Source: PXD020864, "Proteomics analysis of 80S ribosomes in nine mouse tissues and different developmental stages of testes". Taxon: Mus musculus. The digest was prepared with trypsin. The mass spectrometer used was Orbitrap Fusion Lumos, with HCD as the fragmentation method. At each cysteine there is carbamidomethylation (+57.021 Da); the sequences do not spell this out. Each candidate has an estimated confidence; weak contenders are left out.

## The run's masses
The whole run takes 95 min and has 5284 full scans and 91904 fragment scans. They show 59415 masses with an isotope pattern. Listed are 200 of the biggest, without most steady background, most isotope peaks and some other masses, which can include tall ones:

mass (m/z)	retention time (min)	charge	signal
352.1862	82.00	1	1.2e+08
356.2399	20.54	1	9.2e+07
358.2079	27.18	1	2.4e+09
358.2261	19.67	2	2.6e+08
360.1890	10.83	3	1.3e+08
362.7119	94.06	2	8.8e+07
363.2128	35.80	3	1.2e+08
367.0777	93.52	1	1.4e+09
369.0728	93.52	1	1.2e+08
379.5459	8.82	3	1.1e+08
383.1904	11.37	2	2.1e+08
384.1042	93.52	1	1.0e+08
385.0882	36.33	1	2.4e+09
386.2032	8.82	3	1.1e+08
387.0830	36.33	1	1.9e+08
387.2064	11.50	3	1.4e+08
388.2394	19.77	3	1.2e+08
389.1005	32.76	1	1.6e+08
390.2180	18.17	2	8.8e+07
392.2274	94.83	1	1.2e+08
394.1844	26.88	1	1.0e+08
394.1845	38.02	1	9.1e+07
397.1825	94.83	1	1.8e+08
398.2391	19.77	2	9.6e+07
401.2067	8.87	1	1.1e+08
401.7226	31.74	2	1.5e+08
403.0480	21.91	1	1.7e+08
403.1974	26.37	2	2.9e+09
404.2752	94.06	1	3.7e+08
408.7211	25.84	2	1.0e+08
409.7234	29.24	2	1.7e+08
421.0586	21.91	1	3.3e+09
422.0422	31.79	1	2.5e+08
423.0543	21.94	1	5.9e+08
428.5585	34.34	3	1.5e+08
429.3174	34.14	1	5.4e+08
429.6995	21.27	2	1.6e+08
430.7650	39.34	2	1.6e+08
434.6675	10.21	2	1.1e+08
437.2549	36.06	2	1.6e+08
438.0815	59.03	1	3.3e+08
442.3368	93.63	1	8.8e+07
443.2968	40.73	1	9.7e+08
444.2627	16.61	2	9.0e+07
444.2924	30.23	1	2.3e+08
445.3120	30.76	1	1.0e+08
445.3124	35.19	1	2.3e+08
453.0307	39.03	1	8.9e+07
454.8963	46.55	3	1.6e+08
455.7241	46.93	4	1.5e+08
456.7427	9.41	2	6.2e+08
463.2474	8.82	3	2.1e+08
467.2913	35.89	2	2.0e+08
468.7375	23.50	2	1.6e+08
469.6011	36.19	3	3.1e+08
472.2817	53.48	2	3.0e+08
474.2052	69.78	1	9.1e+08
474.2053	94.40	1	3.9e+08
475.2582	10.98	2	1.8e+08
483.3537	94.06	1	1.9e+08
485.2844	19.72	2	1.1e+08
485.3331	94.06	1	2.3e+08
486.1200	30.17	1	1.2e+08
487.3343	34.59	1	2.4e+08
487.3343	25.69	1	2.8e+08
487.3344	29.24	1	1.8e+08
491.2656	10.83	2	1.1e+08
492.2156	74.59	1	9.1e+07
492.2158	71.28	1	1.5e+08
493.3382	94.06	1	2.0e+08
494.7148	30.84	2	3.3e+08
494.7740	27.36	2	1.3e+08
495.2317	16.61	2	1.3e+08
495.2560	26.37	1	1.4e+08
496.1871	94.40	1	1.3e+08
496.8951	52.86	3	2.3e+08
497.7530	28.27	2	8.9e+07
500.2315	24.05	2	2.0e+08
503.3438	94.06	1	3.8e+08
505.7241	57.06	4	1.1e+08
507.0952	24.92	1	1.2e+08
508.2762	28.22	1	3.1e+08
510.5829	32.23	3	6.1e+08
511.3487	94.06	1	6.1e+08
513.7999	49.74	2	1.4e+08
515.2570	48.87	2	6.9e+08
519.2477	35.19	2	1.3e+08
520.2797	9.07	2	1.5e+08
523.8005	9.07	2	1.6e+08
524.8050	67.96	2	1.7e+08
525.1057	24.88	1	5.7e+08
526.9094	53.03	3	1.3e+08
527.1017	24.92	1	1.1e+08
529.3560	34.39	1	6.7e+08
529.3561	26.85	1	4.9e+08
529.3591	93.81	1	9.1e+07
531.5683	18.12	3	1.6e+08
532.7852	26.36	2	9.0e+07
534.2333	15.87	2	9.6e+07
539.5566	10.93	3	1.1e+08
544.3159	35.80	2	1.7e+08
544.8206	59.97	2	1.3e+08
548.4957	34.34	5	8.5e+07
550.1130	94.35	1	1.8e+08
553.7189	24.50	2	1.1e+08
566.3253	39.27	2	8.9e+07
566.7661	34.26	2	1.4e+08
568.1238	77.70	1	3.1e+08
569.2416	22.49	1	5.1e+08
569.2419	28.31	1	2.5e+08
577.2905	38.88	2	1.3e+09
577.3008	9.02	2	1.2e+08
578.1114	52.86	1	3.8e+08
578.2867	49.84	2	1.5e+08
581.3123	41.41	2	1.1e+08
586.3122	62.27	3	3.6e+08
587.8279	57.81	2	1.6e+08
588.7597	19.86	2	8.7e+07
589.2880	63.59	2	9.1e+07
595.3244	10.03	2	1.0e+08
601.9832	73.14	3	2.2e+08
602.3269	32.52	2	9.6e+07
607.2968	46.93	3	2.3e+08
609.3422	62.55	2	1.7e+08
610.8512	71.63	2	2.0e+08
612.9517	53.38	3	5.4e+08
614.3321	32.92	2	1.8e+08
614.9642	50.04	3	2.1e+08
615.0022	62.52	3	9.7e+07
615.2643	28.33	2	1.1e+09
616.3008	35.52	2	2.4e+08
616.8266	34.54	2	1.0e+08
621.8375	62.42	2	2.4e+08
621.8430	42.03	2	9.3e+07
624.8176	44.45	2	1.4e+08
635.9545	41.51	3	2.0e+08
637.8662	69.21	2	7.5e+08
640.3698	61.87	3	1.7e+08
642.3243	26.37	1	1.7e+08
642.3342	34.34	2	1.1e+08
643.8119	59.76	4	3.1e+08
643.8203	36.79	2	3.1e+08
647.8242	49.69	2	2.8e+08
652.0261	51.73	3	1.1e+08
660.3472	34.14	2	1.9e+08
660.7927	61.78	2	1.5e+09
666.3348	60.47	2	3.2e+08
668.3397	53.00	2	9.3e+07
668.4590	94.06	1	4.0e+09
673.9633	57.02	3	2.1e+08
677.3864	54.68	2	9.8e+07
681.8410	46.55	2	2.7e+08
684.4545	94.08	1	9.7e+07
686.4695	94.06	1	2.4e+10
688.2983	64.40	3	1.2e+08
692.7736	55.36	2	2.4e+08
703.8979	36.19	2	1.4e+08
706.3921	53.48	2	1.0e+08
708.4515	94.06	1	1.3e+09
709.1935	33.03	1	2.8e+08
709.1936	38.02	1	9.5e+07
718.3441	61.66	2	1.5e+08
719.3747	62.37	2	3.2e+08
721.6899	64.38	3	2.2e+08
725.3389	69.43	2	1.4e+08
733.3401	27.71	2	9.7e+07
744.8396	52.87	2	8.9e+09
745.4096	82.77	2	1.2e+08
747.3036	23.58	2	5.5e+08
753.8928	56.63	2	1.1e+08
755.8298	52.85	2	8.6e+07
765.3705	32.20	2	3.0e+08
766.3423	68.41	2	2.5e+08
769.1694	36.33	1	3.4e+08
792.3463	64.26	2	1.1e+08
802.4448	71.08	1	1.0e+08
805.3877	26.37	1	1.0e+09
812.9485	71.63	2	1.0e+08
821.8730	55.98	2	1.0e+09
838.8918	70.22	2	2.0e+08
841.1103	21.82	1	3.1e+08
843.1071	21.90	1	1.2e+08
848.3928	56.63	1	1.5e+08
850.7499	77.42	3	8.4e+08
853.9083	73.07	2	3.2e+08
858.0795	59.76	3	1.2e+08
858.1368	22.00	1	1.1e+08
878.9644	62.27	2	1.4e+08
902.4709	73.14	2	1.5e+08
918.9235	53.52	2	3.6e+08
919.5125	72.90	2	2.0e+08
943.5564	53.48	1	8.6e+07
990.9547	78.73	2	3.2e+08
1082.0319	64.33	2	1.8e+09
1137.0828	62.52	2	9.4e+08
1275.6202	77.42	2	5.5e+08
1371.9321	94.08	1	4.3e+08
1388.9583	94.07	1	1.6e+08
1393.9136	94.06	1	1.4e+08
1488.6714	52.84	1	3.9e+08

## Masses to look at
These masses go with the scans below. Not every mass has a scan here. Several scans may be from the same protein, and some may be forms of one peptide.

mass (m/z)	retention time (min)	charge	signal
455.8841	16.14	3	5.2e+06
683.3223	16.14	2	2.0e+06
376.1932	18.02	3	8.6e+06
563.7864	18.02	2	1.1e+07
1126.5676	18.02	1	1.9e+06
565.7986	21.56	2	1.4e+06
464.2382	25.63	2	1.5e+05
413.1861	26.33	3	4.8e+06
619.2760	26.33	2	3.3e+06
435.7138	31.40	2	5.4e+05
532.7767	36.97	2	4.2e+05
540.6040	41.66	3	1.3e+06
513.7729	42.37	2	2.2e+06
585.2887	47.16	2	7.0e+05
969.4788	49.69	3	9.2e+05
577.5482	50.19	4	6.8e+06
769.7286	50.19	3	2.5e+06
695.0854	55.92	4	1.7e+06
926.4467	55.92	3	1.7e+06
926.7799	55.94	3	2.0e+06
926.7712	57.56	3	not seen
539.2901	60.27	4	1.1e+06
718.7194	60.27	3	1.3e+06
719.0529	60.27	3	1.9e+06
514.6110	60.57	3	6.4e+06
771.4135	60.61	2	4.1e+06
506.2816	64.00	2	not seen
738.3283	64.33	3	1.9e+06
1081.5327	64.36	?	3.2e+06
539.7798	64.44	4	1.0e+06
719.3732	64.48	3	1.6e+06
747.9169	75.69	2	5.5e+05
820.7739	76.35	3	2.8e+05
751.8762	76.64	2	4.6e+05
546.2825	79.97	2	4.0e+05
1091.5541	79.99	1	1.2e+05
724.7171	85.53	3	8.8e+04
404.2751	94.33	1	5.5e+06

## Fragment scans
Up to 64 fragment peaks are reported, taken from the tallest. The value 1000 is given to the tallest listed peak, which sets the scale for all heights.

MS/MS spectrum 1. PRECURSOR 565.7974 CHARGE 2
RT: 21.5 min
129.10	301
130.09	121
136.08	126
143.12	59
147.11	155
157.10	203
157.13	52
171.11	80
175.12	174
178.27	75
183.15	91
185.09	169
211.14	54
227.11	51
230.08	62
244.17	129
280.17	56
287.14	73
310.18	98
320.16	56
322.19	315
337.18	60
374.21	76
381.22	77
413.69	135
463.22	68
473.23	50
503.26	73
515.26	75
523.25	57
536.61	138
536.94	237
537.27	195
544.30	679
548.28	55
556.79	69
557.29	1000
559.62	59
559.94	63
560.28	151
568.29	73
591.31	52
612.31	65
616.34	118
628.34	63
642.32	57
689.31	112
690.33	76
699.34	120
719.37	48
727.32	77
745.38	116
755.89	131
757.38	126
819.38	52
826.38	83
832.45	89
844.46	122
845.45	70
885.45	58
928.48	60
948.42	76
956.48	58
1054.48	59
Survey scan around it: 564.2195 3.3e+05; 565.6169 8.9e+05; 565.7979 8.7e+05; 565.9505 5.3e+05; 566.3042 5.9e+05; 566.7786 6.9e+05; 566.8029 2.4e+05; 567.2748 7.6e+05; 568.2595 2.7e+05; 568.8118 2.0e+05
Likeliest peptide: (carb)-SRVEIEQAR (about even)
Ions assigned:
mz,ion
175.12,y1
287.14,b2
374.21,y3
503.26,y4
515.26,b4
556.79,precursor-H2O++
557.29,precursor-NH3++
616.34,y5
628.34,b5
745.38,y6
757.38,b6
844.46,y7
885.45,b7
928.48,a8
956.48,b8

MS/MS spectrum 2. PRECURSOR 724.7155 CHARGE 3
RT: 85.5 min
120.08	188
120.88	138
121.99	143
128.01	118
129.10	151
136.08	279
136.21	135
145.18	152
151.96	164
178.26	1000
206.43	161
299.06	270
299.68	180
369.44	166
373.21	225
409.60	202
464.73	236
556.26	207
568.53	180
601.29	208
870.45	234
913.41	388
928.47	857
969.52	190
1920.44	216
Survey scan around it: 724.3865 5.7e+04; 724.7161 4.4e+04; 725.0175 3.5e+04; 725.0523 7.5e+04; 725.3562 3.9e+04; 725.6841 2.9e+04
Likeliest peptide: AKAEGLWNLFLPLETDPEK picked at isotope +1 (about even)
Ions assigned:
mz,ion
120.08,immonium F
129.10,y1-H2O
373.21,y3
464.73,y8++
556.26,PLETD internal
870.45,b8
928.47,y8

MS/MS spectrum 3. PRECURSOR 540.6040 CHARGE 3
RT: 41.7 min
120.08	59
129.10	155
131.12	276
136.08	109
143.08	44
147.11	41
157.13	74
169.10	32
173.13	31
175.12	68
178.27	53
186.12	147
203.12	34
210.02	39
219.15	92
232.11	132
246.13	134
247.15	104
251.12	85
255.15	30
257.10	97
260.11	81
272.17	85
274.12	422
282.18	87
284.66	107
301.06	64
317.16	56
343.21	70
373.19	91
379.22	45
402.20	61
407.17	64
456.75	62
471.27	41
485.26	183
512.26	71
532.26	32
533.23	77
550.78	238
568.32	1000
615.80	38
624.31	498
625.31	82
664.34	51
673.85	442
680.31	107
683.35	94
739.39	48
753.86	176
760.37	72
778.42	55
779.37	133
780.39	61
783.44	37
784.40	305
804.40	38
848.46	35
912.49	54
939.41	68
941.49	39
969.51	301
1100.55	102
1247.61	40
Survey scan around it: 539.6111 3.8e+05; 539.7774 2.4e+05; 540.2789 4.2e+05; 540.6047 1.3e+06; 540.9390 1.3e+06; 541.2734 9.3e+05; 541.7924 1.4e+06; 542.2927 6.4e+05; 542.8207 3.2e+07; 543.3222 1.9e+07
Likeliest peptide: LCVFMGKTDPQAPR (almost certain)
Ions assigned:
mz,ion
120.08,immonium F
169.10,AP internal
175.12,y1
186.12,GK internal
219.15,VF-CO internal
232.11,CV-CO internal
246.13,a2
247.15,VF internal
255.15,y2-NH3
260.11,CV internal
272.17,y2
274.12,b2
284.66,y5++
317.16,MGK internal
343.21,y3
373.19,b3
402.20,GKTD internal
456.75,y8++
471.27,y4
485.26,y9++
550.78,y10++
568.32,y5
615.80,y11-NH3++
624.31,y11++
673.85,y12++
683.35,y6
753.86,y13++
784.40,y7
912.49,y8
969.51,y9
1100.55,y10
1247.61,y11

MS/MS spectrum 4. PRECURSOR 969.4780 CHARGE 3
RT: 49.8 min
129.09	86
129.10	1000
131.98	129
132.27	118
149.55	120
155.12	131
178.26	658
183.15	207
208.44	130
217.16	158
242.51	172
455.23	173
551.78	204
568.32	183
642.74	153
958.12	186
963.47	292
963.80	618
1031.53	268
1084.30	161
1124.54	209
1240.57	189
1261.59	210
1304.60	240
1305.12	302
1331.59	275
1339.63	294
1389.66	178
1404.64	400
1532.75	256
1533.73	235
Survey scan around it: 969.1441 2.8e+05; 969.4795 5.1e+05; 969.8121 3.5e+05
Likeliest peptide: KVASSDASNIEASIKEEDNSYVINGHK picked at isotope +1 (more likely than not); or KVASSDASN(deam)IEASIKEEDNSYVINGHK (less likely)
A deamidated peptide is hard to tell from a heavier isotope of the unmodified one.
Ions assigned, assuming the first:
mz,ion
129.10,y1-H2O
455.23,y4
551.78,b11++
568.32,y5
963.47,precursor-NH3+++
963.80,precursor-NH3+++ 13C
1031.53,y9
1339.63,y25++
1404.64,y12
1532.75,y13

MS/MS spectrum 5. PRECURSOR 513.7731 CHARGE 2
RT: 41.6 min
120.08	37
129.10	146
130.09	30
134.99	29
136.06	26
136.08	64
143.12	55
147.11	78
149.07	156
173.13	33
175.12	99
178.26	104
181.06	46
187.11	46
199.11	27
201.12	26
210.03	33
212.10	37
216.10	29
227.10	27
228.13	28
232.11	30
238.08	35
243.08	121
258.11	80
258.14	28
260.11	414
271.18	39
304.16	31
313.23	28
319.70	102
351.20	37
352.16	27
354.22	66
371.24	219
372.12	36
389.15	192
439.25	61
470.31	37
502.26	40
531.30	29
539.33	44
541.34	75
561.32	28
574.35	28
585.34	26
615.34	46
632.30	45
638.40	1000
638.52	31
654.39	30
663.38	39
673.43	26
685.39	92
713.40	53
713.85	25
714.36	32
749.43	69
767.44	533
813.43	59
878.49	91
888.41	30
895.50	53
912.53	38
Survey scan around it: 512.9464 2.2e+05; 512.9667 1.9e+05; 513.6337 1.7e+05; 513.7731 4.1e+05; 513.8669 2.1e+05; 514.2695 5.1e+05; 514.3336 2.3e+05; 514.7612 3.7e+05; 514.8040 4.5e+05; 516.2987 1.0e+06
Likeliest peptide: MQEPAVPRV (almost certain)
Ions assigned:
mz,ion
199.11,EP-CO internal
227.10,EP internal
232.11,a2
243.08,b2-NH3
258.11,QE internal
260.11,b2
271.18,y5++
319.70,y6++
354.22,y3-NH3
371.24,y3
372.12,b3-NH3
389.15,b3
439.25,y8-H2O++
470.31,y4
541.34,y5
638.40,y6
749.43,y7-H2O
767.44,y7
895.50,y8

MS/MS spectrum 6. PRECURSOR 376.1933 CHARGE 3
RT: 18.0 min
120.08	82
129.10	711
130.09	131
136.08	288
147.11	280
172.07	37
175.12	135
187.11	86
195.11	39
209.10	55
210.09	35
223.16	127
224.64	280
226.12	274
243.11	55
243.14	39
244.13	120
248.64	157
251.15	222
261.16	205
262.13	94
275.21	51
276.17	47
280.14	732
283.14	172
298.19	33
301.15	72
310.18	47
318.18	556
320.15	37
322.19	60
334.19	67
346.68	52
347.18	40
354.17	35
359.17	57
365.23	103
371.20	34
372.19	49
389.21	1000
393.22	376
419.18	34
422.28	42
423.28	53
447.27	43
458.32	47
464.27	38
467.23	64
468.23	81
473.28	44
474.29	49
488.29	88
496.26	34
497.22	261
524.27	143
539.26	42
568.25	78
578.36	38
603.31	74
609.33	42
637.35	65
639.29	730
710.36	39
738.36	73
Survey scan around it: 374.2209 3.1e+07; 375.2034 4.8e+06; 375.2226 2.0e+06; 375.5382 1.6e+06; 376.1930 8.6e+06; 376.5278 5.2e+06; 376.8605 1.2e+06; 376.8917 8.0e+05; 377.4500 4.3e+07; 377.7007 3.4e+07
Likeliest peptide: AAHLMDVAGNK (almost certain)
Ions assigned:
mz,ion
129.10,y1-H2O
130.09,y1-NH3
147.11,y1
172.07,GN internal
195.11,y4++
209.10,AH internal
223.16,HL-CO internal
243.11,AGN internal
243.14,y2-H2O
244.13,y2-NH3
251.15,HL internal
261.16,y2
262.13,b3-H2O
280.14,b3
301.15,y3-NH3
318.18,y3
320.15,b6++
322.19,AHL internal
359.17,y7-NH3++
365.23,a4
371.20,y4-H2O
372.19,y4-NH3
389.21,y4
393.22,b4
497.22,HLMD internal
524.27,b5
603.31,y6
639.29,b6
710.36,a7
738.36,b7

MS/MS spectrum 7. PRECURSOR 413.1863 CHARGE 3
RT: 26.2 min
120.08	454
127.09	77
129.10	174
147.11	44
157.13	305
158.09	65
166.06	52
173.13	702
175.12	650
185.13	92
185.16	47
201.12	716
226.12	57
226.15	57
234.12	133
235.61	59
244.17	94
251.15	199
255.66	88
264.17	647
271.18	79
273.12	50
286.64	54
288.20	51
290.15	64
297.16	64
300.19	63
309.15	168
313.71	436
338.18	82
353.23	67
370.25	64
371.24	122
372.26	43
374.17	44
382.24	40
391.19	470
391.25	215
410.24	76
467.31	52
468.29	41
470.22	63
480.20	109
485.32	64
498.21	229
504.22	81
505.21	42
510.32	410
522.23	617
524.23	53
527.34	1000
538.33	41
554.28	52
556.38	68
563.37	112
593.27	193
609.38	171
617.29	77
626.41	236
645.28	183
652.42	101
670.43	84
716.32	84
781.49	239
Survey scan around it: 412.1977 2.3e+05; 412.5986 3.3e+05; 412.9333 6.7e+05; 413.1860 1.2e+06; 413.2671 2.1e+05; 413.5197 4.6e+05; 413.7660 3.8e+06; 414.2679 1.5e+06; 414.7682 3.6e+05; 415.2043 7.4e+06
Likeliest peptide: IHSCFAMTDR (almost certain)
Ions assigned:
mz,ion
120.08,immonium F
158.09,y1-NH3
175.12,y1
251.15,b2
273.12,y2-NH3
290.15,y2
338.18,b3
374.17,y3-NH3
391.19,y3
470.22,a4
480.20,b4-H2O
498.21,b4
505.21,y4-NH3
522.23,y4
593.27,y5
617.29,a5
645.28,b5
716.32,b6

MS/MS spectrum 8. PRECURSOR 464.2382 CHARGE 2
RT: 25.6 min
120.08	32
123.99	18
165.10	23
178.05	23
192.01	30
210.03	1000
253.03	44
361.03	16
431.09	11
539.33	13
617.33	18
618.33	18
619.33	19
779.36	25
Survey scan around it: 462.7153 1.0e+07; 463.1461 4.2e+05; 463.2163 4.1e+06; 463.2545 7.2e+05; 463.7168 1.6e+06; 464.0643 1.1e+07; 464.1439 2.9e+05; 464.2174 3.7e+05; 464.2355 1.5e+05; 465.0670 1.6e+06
Likeliest peptide: MQEPAVPR (about even)
Ions assigned:
mz,ion
539.33,y5

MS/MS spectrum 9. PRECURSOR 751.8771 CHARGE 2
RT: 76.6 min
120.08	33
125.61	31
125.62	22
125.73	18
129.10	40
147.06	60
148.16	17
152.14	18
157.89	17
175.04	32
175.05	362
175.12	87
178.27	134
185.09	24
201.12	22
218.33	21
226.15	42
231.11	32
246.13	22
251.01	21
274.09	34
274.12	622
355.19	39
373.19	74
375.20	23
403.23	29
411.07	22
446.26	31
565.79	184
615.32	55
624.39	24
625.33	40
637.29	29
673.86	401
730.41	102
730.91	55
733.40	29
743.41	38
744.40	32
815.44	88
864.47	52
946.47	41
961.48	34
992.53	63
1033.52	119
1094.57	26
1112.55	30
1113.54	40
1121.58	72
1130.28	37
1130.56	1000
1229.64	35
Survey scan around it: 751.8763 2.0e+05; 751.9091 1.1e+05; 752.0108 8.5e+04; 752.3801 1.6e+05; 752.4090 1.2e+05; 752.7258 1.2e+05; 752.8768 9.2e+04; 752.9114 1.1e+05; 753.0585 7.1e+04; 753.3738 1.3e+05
Likeliest peptide: (carb)-MVVPSMANQVIDR (highly likely)
Ions assigned:
mz,ion
147.06,a1
175.05,b1
175.12,y1
185.09,PS internal
246.13,a2
274.12,b2
373.19,b3
403.23,y3
565.79,y10++
615.32,y11++
744.40,y6
815.44,y7
1033.52,y9
1112.55,y10-H2O
1113.54,y10-NH3
1130.56,y10
1229.64,y11

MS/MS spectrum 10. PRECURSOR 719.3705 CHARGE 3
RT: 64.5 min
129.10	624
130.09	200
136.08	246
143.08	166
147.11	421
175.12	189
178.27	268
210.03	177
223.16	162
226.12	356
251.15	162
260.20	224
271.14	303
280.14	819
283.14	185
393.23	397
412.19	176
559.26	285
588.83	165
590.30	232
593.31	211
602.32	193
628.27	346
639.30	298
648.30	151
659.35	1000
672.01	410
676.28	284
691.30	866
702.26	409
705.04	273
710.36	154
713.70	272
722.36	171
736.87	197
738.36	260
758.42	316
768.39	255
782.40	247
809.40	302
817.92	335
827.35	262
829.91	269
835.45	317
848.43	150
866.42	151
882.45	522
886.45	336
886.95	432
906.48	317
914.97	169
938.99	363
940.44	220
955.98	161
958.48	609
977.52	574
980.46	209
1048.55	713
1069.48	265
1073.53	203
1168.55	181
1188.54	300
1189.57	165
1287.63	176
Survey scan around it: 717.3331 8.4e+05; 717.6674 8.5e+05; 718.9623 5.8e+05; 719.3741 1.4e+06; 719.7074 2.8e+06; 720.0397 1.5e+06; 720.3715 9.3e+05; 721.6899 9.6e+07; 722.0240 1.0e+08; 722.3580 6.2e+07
Compared with scan 6, this peptide measures about 1029.53 Da heavier. The peaks in common include scan 6's b3, b4, b6, b7 and y1.
Likeliest peptide: AAHLMDVAGNKAAALEMAMIK (almost certain)
Ions assigned:
mz,ion
129.10,y1-H2O
130.09,y1-NH3
143.08,b2
147.11,y1
260.20,y2
280.14,b3
393.23,b4
588.83,y11++
590.30,b12++
593.31,y5
639.30,b6
672.01,y19+++
710.36,a7
713.70,precursor-NH3+++
722.36,y6
738.36,b7
782.40,b16++
809.40,b8
835.45,y7
866.42,b9
882.45,y17++
906.48,y8
938.99,y18++
940.44,b19-NH3++
977.52,y9
980.46,b10
1048.55,y10

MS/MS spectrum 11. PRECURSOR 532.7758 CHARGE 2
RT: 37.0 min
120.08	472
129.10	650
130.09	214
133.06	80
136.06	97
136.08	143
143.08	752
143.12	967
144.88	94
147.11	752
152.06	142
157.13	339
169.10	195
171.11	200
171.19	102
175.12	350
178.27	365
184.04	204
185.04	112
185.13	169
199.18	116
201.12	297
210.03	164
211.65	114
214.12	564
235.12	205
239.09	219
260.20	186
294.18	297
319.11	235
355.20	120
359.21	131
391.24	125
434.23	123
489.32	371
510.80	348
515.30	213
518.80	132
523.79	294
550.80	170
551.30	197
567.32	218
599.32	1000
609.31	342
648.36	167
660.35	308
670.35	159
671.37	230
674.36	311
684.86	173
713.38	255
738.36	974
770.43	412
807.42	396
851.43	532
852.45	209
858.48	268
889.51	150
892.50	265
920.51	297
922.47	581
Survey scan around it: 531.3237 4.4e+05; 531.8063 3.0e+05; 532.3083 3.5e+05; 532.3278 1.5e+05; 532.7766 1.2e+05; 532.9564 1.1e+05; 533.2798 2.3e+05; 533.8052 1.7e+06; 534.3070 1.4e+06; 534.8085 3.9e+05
Against scan 10, the neutral mass is about 1091.55 Da lighter. Recurring here: scan 10's b2, y1 and y2.
Likeliest peptide: AAALEM(ox)AMIK (more likely than not); or AAALEMAM(ox)IK (less likely)
These differ only in where the modification sits.
Ions assigned, assuming the first:
mz,ion
129.10,y1-H2O
130.09,y1-NH3
143.08,b2
147.11,y1
214.12,b3
260.20,y2
391.24,y3
609.31,y5
674.36,y6-CH4SO
738.36,y6
858.48,y8-CH4SO
922.47,y8

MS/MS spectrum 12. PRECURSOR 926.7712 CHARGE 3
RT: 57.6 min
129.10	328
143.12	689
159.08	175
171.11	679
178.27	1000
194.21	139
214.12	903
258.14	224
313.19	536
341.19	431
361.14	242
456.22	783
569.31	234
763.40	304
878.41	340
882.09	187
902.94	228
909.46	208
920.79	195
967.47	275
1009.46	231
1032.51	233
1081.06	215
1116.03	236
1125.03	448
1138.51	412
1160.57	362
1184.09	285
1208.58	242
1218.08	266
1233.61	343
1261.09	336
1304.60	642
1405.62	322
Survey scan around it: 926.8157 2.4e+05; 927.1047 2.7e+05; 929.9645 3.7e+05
Likeliest peptide: VASSDASNIEASIKEEDNSYVIN(deam)GHK (highly likely)
Ions assigned:
mz,ion
129.10,y1-H2O
143.12,a2
159.08,AS internal
171.11,b2
258.14,b3
341.19,y3
361.14,ASSD internal
456.22,y4
569.31,y5
902.94,y16++
967.47,y17++
1032.51,y9
1116.03,y20-NH3++
1208.58,y22-H2O++
1261.09,y23++
1304.60,y24++
1405.62,y12

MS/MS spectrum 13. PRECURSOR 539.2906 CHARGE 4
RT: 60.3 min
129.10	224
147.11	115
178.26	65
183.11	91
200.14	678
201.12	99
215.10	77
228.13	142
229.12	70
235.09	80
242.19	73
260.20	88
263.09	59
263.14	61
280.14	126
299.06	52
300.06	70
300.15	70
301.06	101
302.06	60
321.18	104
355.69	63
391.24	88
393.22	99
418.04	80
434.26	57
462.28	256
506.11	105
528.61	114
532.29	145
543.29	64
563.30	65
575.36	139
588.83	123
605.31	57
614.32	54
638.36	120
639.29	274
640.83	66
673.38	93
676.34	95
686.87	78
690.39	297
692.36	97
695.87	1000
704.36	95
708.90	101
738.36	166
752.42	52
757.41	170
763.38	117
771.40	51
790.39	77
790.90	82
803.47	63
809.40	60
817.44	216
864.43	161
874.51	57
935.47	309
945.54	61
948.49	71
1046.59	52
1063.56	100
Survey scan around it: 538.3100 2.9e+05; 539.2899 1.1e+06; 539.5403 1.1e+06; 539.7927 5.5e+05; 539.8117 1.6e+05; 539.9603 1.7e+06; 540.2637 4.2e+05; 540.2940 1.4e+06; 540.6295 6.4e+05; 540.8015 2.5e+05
Compared with scan 6, the neutral mass is about 1027.58 Da heavier. Shared peaks include that scan's b3, b4, b6, b7 and y1. Shifted by that mass, divided by the ion's charge: scan 6's y4++ to 708.90 (y14++ here).
Likeliest peptide: AAHLMDVAGNKTAALDIAMIK (almost certain)
Ions assigned:
mz,ion
129.10,y1-H2O
147.11,y1
228.13,VAG internal
242.19,y2-H2O
260.20,y2
280.14,b3
300.15,ALD internal
391.24,y3
393.22,b4
462.28,y4
575.36,y5
605.31,b12++
639.29,b6
640.83,b13++
673.38,y13++
676.34,b14++
690.39,y6
708.90,y14++
738.36,b7
790.39,b16++
790.90,b16++ 13C
803.47,y7
809.40,b8
874.51,y8
945.54,y9
1046.59,y10

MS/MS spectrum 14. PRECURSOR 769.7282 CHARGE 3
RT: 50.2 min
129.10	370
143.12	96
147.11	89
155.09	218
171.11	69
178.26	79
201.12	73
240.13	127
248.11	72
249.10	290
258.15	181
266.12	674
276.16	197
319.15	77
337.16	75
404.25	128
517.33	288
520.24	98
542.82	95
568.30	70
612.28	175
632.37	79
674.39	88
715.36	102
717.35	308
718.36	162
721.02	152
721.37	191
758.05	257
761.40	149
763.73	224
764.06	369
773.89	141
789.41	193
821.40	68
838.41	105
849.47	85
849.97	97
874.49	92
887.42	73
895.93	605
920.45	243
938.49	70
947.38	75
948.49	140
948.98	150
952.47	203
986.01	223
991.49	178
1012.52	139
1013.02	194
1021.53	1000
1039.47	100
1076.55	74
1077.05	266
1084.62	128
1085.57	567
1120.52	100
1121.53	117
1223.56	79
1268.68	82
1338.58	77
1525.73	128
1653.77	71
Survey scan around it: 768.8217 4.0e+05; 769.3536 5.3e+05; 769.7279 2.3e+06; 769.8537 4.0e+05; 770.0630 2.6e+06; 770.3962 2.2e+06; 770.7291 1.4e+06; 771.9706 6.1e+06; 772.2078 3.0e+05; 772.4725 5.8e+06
Likeliest peptide: HQASADRWSPSPLIEDLKEK (almost certain)
Ions assigned:
mz,ion
129.10,y1-H2O
147.11,y1
248.11,b5++
249.10,b2-NH3
258.15,y2-H2O
266.12,b2
276.16,y2
319.15,b3-H2O
337.16,b3
404.25,y3
517.33,y4
520.24,b9++
542.82,y9++
568.30,PLIED internal
612.28,b11++
632.37,y5
717.35,b13++
761.40,y6
763.73,precursor-H2O+++
764.06,precursor-NH3+++
773.89,b14++
838.41,b15++
849.47,y14++
849.97,y14++ 13C
874.49,y7
887.42,b16-NH3++
895.93,b16++
952.47,b17++
986.01,y17++
1012.52,y18-H2O++
1013.02,y18-NH3++
1021.53,y18++
1039.47,b9
1076.55,y19-H2O++
1077.05,y19-NH3++
1084.62,y9
1085.57,y19++
1223.56,b11
Probably co-isolated: LSGCEAMDSEALVR (2+), giving b2 201.12, y6 674.39, y7 789.41, y8 920.45, y9 991.49, y10 1120.52

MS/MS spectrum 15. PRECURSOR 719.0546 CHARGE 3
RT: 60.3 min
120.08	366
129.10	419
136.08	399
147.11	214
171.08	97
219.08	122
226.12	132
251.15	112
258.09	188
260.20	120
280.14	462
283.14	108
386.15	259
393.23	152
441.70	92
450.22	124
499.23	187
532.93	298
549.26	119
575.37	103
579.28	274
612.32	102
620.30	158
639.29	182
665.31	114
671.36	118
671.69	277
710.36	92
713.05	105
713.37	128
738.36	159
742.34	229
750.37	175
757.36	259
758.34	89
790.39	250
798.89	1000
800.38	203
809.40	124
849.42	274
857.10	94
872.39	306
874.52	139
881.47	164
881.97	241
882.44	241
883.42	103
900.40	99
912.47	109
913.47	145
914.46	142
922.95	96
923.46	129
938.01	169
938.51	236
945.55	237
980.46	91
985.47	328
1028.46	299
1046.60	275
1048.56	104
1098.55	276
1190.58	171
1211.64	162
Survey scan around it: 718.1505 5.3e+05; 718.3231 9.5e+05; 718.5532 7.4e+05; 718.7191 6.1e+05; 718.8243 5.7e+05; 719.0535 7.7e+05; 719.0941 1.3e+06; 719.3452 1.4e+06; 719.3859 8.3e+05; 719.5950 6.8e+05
Likeliest peptide: AAHLMDVAGNKTAALDIAMIK picked at isotope +1 (almost certain)
Ions assigned:
mz,ion
129.10,y1-H2O
147.11,y1
260.20,y2
280.14,b3
393.23,b4
575.37,y5
639.29,b6
671.36,y19+++
671.69,y19+++ 13C
713.05,precursor-NH3+++
738.36,b7
790.39,b16++
809.40,b8
874.52,y8
881.47,y17++
881.97,y17++ 13C
938.01,y18++
938.51,y18++ 13C
945.55,y9
980.46,b10
1046.60,y10

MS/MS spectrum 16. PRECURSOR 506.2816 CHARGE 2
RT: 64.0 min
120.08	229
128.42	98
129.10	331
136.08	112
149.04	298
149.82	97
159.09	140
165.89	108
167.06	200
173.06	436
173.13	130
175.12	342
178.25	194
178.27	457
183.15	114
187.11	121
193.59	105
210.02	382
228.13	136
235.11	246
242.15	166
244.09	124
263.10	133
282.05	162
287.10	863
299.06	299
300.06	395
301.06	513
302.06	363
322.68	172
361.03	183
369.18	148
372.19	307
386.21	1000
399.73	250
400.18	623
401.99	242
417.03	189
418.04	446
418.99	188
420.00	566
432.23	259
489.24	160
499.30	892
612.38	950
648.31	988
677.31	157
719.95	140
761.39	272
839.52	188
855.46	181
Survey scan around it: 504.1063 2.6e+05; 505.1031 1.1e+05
Likeliest peptide: (carb)-ENILLGPGR (about even); or (carb)-ENIILGPGR (about even)
These differ only by I and L, which have the same mass.
Ions assigned, assuming the first:
mz,ion
173.06,b1
175.12,y1
287.10,b2
372.19,a3
386.21,y4
400.18,b3
499.30,y5
612.38,y6
839.52,y8

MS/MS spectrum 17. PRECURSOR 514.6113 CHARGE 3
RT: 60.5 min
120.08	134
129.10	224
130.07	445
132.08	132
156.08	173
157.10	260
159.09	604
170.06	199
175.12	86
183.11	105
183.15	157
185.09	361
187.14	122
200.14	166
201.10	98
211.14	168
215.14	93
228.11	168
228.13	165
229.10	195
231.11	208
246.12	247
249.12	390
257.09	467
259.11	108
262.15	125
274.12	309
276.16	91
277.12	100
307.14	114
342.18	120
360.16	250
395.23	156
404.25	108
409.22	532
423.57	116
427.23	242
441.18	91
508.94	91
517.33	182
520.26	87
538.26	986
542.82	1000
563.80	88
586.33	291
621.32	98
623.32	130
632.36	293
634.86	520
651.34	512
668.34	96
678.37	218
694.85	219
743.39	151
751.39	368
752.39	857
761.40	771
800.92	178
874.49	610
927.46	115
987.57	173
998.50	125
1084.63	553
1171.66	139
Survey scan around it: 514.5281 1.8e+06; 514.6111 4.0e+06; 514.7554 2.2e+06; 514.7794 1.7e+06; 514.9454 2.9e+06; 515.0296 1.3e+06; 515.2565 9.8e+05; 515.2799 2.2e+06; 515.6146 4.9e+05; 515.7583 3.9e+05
Relative to scan 14, this peptide measures about 765.35 Da lighter. Shared peaks include scan 14's y2, y3, y4, y5, y6, y7, y9 and y9++. Moved by the same mass: that scan's b9 to 274.12 (b2 here).
Likeliest peptide: WSPSPLIEDLKEK (almost certain)
Ions assigned:
mz,ion
129.10,y1-H2O
159.09,immonium W
246.12,a2
274.12,b2
276.16,y2
395.23,PSPL internal
404.25,y3
423.57,y11+++
508.94,precursor-NH3+++
517.33,y4
542.82,y9++
586.33,y10++
632.36,y5
634.86,y11++
668.34,b6
678.37,y12++
743.39,y6-H2O
761.40,y6
874.49,y7
987.57,y8
1084.63,y9
1171.66,y10
Probably co-isolated: EFTLEFSR (2+), giving y1 175.12, y2 262.15, b2 277.12, y3 409.22, y4 538.26, y5 651.34, y6 752.39

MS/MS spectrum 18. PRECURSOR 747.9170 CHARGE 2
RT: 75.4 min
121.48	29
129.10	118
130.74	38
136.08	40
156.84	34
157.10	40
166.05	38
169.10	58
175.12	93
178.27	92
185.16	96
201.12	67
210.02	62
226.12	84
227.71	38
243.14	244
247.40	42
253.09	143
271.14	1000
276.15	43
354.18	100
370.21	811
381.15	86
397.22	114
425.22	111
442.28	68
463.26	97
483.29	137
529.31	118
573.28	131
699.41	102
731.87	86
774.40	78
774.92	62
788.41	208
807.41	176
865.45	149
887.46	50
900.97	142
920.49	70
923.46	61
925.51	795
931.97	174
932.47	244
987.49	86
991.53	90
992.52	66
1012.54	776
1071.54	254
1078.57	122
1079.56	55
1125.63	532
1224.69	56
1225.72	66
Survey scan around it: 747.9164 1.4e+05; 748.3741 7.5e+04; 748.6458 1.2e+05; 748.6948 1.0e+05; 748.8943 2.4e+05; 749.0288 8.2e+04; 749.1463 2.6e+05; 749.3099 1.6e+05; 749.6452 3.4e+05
Likeliest peptide: (carb)-GGLVISPEGLSPAVR (highly likely)
Ions assigned:
mz,ion
169.10,PA internal
175.12,y1
201.12,IS internal
243.14,a3
271.14,b3
370.21,b4
442.28,y4
463.26,y9++
483.29,b5
529.31,y5
699.41,y7
925.51,y9
1012.54,y10
1125.63,y11
1224.69,y12

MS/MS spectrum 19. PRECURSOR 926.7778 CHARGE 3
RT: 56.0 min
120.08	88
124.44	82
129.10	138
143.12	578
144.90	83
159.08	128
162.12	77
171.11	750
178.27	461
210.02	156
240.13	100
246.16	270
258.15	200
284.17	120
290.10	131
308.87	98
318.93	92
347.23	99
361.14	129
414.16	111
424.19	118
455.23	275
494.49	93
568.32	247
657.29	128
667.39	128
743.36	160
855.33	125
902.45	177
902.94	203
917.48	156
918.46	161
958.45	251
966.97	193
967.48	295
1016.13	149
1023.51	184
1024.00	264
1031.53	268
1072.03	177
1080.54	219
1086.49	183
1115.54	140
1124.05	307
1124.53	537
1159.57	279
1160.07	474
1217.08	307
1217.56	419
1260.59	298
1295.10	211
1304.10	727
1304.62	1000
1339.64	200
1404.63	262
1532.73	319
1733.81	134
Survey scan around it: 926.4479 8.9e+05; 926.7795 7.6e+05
Likeliest peptide: VASSDASNIEASIKEEDNSYVINGHK picked at isotope +1 (almost certain)
Ions assigned:
mz,ion
129.10,y1-H2O
143.12,a2
159.08,AS internal
171.11,b2
240.13,b3-H2O
258.15,b3
284.17,y2
290.10,SSD internal
361.14,ASSD internal
455.23,y4
568.32,y5
667.39,y6
743.36,b15-NH3++
902.45,y16++
917.48,y8
958.45,y17-NH3++
966.97,y17++
1023.51,y18++
1031.53,y9
1072.03,y19-NH3++
1080.54,y19++
1115.54,y20-NH3++
1124.05,y20++
1159.57,y21++
1160.07,y21++ 13C
1217.08,y22++
1260.59,y23++
1295.10,y24-H2O++
1304.10,y24++
1339.64,y25++
1404.63,y12
1532.73,y13

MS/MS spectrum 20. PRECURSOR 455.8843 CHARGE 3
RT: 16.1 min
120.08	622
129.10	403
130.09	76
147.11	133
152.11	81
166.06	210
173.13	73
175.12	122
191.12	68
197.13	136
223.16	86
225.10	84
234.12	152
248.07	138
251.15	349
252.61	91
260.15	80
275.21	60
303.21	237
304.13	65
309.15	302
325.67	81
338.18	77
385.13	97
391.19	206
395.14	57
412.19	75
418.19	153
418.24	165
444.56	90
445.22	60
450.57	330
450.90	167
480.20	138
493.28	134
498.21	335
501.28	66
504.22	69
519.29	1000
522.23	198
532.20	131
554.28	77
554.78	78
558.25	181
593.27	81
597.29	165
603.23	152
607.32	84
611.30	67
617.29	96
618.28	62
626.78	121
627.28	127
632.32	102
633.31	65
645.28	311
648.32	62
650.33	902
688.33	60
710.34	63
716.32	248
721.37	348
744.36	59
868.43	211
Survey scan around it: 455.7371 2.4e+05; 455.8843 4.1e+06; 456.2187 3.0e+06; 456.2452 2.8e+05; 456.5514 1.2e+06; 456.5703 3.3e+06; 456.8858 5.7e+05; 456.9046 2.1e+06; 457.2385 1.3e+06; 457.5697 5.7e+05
Against scan 7, this peptide measures about 128.09 Da heavier. Recurring here: that scan's b2, b3, b4, b5 and b6. Shifted by that mass: scan 7's y1 to 303.21 (y2 here), y2 to 418.24 (y3 here), y3 to 519.29 (y4 here), y4 to 650.33 (y5 here), y5 to 721.37 (y6 here).
Likeliest peptide: IHSCFAMTDRK (almost certain)
Ions assigned:
mz,ion
120.08,immonium F
129.10,y1-H2O
130.09,y1-NH3
147.11,y1
152.11,y2++
223.16,a2
225.10,HS internal
248.07,SC internal
251.15,b2
260.15,y4++
303.21,y2
325.67,y5++
338.18,b3
385.13,HSC internal
418.19,y10+++
418.24,y3
480.20,b4-H2O
498.21,b4
501.28,y4-H2O
504.22,MTDR internal
519.29,y4
532.20,HSCF internal
558.25,y9++
617.29,a5
626.78,y10++
627.28,b5-H2O
632.32,y5-H2O
633.31,y5-NH3
645.28,b5
650.33,y5
716.32,b6
721.37,y6
868.43,y7

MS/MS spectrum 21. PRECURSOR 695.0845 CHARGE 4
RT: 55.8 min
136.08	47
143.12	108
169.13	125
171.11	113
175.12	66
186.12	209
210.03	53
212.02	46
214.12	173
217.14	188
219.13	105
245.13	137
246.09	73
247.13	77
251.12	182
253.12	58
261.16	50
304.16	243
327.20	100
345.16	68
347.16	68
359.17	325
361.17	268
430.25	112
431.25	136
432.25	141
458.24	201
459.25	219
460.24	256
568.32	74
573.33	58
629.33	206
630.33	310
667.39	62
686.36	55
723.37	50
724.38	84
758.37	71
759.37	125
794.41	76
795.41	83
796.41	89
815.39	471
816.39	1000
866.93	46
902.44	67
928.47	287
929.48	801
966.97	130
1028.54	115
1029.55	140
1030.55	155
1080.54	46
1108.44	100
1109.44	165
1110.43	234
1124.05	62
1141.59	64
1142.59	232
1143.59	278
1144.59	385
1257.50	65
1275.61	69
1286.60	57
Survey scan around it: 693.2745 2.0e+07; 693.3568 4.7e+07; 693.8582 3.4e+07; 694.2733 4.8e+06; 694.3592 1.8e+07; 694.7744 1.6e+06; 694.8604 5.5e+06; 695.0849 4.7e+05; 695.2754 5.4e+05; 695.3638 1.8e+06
Against scan 12, this peptide measures about 0.98 Da lighter. Recurring here: that scan's b2. Shifted by that mass, divided by the ion's charge: that scan's y5 to 568.32, y16++ to 902.44, y17++ to 966.97.
Likeliest peptide: VASSDASNIEASIKEEDNSYVINGHK (highly likely)
Ions assigned:
mz,ion
136.08,immonium Y
143.12,a2
171.11,b2
327.20,VIN internal
459.25,y8++
568.32,y5
667.39,y6
758.37,y13-NH3++
816.39,b16++
866.93,y15++
902.44,y16++
966.97,y17++
1080.54,y19++
1124.05,y20++
1275.61,y11

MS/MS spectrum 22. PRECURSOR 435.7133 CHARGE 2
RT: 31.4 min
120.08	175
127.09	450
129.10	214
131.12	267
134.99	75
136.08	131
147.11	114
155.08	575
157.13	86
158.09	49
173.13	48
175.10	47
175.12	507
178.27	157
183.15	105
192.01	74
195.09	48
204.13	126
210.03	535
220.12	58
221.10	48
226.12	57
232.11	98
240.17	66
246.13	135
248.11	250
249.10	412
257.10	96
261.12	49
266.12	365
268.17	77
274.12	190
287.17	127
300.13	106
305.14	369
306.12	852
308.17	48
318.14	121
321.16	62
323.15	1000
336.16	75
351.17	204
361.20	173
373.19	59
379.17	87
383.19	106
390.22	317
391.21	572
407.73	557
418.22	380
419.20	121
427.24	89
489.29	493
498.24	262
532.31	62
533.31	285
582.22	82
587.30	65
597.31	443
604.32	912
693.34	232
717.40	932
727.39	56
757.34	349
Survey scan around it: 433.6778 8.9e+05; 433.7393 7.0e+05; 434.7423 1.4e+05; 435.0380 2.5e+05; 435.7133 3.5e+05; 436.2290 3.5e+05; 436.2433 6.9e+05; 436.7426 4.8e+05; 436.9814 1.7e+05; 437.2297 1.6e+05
Compared with scan 3, the neutral mass is about 749.38 Da lighter. Shared peaks include scan 3's b2 and b3. Shifted by that mass, divided by the ion's charge: that scan's y10 to 351.17 (y3 here), y11 to 498.24 (y4 here), y13++ to 379.17 (y6++ here).
Likeliest peptide: LCVFM(ox)GK (highly likely)
Ions assigned:
mz,ion
120.08,immonium F
129.10,y1-H2O
147.11,y1
204.13,y2
246.13,a2
274.12,b2
287.17,y3-CH4SO
351.17,y3
373.19,b3
379.17,y6++
498.24,y4
533.31,y5-CH4SO
597.31,y5
693.34,y6-CH4SO
757.34,y6
Probably co-isolated: GPLDKWR (2+), giving b2 155.08, y1 175.12, b3 268.17, y2 361.20, b4 383.19, y3 489.29, y4 604.32, y5 717.40

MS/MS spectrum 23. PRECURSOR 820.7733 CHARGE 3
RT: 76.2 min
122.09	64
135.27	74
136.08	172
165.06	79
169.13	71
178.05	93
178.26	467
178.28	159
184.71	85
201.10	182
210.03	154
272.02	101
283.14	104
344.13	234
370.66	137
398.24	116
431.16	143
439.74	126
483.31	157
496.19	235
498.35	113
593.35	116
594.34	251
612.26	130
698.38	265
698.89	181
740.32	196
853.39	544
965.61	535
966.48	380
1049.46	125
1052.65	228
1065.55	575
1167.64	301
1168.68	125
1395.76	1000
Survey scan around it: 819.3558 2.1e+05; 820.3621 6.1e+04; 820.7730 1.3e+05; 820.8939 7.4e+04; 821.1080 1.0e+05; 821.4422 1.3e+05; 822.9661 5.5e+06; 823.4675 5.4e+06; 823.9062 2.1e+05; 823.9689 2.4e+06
Likeliest peptide: HQQQSMLLVPMDSPGITVIRPL (highly likely)
Ions assigned:
mz,ion
344.13,PMD internal
370.66,b6++
431.16,PMDS internal
483.31,y9++
498.35,y4
698.38,y13++
740.32,b6
853.39,b7
965.61,y9
966.48,b8
1052.65,y10
1065.55,b9
1395.76,y13

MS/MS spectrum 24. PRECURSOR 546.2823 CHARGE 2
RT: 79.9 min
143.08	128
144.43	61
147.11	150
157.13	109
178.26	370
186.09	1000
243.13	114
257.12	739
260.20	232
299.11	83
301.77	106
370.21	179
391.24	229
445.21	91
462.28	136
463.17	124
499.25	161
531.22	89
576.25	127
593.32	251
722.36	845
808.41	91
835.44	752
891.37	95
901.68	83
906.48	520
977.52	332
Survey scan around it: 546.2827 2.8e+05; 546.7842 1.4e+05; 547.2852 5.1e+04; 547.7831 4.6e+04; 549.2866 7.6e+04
Against scan 10, the neutral mass is about 1064.54 Da lighter. The peaks in common include scan 10's y1, y2, y5, y6, y7, y8 and y9.
Likeliest peptide: (carb)-AAALEMAMIK (highly likely)
Ions assigned:
mz,ion
143.08,AA internal
147.11,y1
186.09,b2
243.13,LE internal
257.12,b3
260.20,y2
370.21,b4
391.24,y3
445.21,ALEM internal
462.28,y4
463.17,EMAM internal
499.25,b5
593.32,y5
722.36,y6
835.44,y7
906.48,y8
977.52,y9

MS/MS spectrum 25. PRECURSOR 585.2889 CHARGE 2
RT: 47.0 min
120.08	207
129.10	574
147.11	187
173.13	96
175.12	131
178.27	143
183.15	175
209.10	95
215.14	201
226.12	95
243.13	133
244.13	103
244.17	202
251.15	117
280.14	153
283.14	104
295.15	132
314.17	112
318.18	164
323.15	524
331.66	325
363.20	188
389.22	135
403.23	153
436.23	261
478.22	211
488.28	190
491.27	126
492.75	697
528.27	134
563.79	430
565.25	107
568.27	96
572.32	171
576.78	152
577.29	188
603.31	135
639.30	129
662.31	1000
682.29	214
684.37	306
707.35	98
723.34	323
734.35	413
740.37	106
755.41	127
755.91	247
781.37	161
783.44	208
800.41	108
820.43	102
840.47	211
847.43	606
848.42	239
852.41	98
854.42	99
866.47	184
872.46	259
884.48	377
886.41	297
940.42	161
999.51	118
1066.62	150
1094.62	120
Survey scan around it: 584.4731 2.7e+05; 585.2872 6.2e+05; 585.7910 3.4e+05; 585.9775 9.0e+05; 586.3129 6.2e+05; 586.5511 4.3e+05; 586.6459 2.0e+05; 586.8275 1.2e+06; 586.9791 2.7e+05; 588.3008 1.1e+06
Compared with scan 6, the neutral mass is about 43.01 Da heavier. Recurring here: that scan's y1, y3, y4 and y6. Shifted by that mass: that scan's b3 to 323.15, b4 to 436.23, b6 to 682.29, b7 to 781.37.
Likeliest peptide: (carb)-AAHLMDVAGNK (highly likely)
Ions assigned:
mz,ion
129.10,y1-H2O
147.11,y1
244.13,y2-NH3
295.15,a3
318.18,y3
323.15,b3
389.22,y4
436.23,b4
488.28,y5
492.75,y9++
528.27,y10++
576.78,precursor-NH3++
577.29,precursor-NH3++ 13C
603.31,y6
682.29,b6
734.35,y7
781.37,b7
847.43,y8
852.41,b8

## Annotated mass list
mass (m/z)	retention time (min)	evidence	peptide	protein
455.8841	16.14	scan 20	IHSCFAMTDRK	a variant or close relative of Acad10
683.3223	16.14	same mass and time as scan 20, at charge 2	IHSCFAMTDRK	a variant or close relative of Acad10
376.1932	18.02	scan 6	AAHLMDVAGNK	Acad10
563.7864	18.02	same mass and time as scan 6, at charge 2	AAHLMDVAGNK	Acad10
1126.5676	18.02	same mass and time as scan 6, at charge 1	AAHLMDVAGNK	Acad10
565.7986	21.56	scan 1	(carb)-SRVEIEQAR (uncertain)	Acad10, if the peptide is right
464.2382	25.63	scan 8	MQEPAVPR (uncertain)	Acad10, if the peptide is right
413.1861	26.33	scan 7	IHSCFAMTDR	a variant or close relative of Acad10
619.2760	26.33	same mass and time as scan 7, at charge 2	IHSCFAMTDR	a variant or close relative of Acad10
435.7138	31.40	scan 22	LCVFM(ox)GK	Acad10
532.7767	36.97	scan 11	AAALEM(ox)AMIK (site uncertain)	a variant or close relative of Acad10
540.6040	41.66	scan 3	LCVFMGKTDPQAPR	Acad10
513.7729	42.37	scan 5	MQEPAVPRV	Acad10
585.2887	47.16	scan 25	(carb)-AAHLMDVAGNK	Acad10
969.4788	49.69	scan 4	KVASSDASNIEASIKEEDNSYVINGHK picked at isotope +1 (uncertain)	a variant or close relative of Acad10
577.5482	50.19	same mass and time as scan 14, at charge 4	HQASADRWSPSPLIEDLKEK	Acad10
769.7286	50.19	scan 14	HQASADRWSPSPLIEDLKEK	Acad10
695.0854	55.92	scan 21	VASSDASNIEASIKEEDNSYVINGHK	a variant or close relative of Acad10
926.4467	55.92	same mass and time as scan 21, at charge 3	VASSDASNIEASIKEEDNSYVINGHK	a variant or close relative of Acad10
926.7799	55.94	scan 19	VASSDASNIEASIKEEDNSYVINGHK picked at isotope +1	a variant or close relative of Acad10
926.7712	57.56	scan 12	VASSDASNIEASIKEEDNSYVIN(deam)GHK	a variant or close relative of Acad10
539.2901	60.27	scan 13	AAHLMDVAGNKTAALDIAMIK	Acad10
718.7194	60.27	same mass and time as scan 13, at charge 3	AAHLMDVAGNKTAALDIAMIK	Acad10
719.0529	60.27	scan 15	AAHLMDVAGNKTAALDIAMIK picked at isotope +1	Acad10
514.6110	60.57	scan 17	WSPSPLIEDLKEK	Acad10
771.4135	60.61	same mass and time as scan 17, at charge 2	WSPSPLIEDLKEK	Acad10
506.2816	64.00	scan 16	(carb)-ENILLGPGR (I or L uncertain)	Acad10
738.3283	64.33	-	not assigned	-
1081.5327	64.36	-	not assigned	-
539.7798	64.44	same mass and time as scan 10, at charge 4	AAHLMDVAGNKAAALEMAMIK	a variant or close relative of Acad10
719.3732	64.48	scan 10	AAHLMDVAGNKAAALEMAMIK	a variant or close relative of Acad10
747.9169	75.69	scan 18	(carb)-GGLVISPEGLSPAVR	Acad10
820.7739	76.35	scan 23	HQQQSMLLVPMDSPGITVIRPL	Acad10
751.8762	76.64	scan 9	(carb)-MVVPSMANQVIDR	a variant or close relative of Acad10
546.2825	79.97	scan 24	(carb)-AAALEMAMIK	a variant or close relative of Acad10
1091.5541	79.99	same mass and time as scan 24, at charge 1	(carb)-AAALEMAMIK	a variant or close relative of Acad10
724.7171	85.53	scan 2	AKAEGLWNLFLPLETDPEK picked at isotope +1 (uncertain)	Acad10, if the peptide is right
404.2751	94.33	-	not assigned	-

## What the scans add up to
- Scans 3, 4, 5, 6, 7, 9, 10, 11, 12, 13, 14, 15, 16, 17, 18, 19, 20, 21, 22, 23, 24 and 25: 17 peptides of Acyl-CoA dehydrogenase family member 10 (Acad10, Q8K370) or of its close relatives. Scans 1, 2 and 8 may belong here too.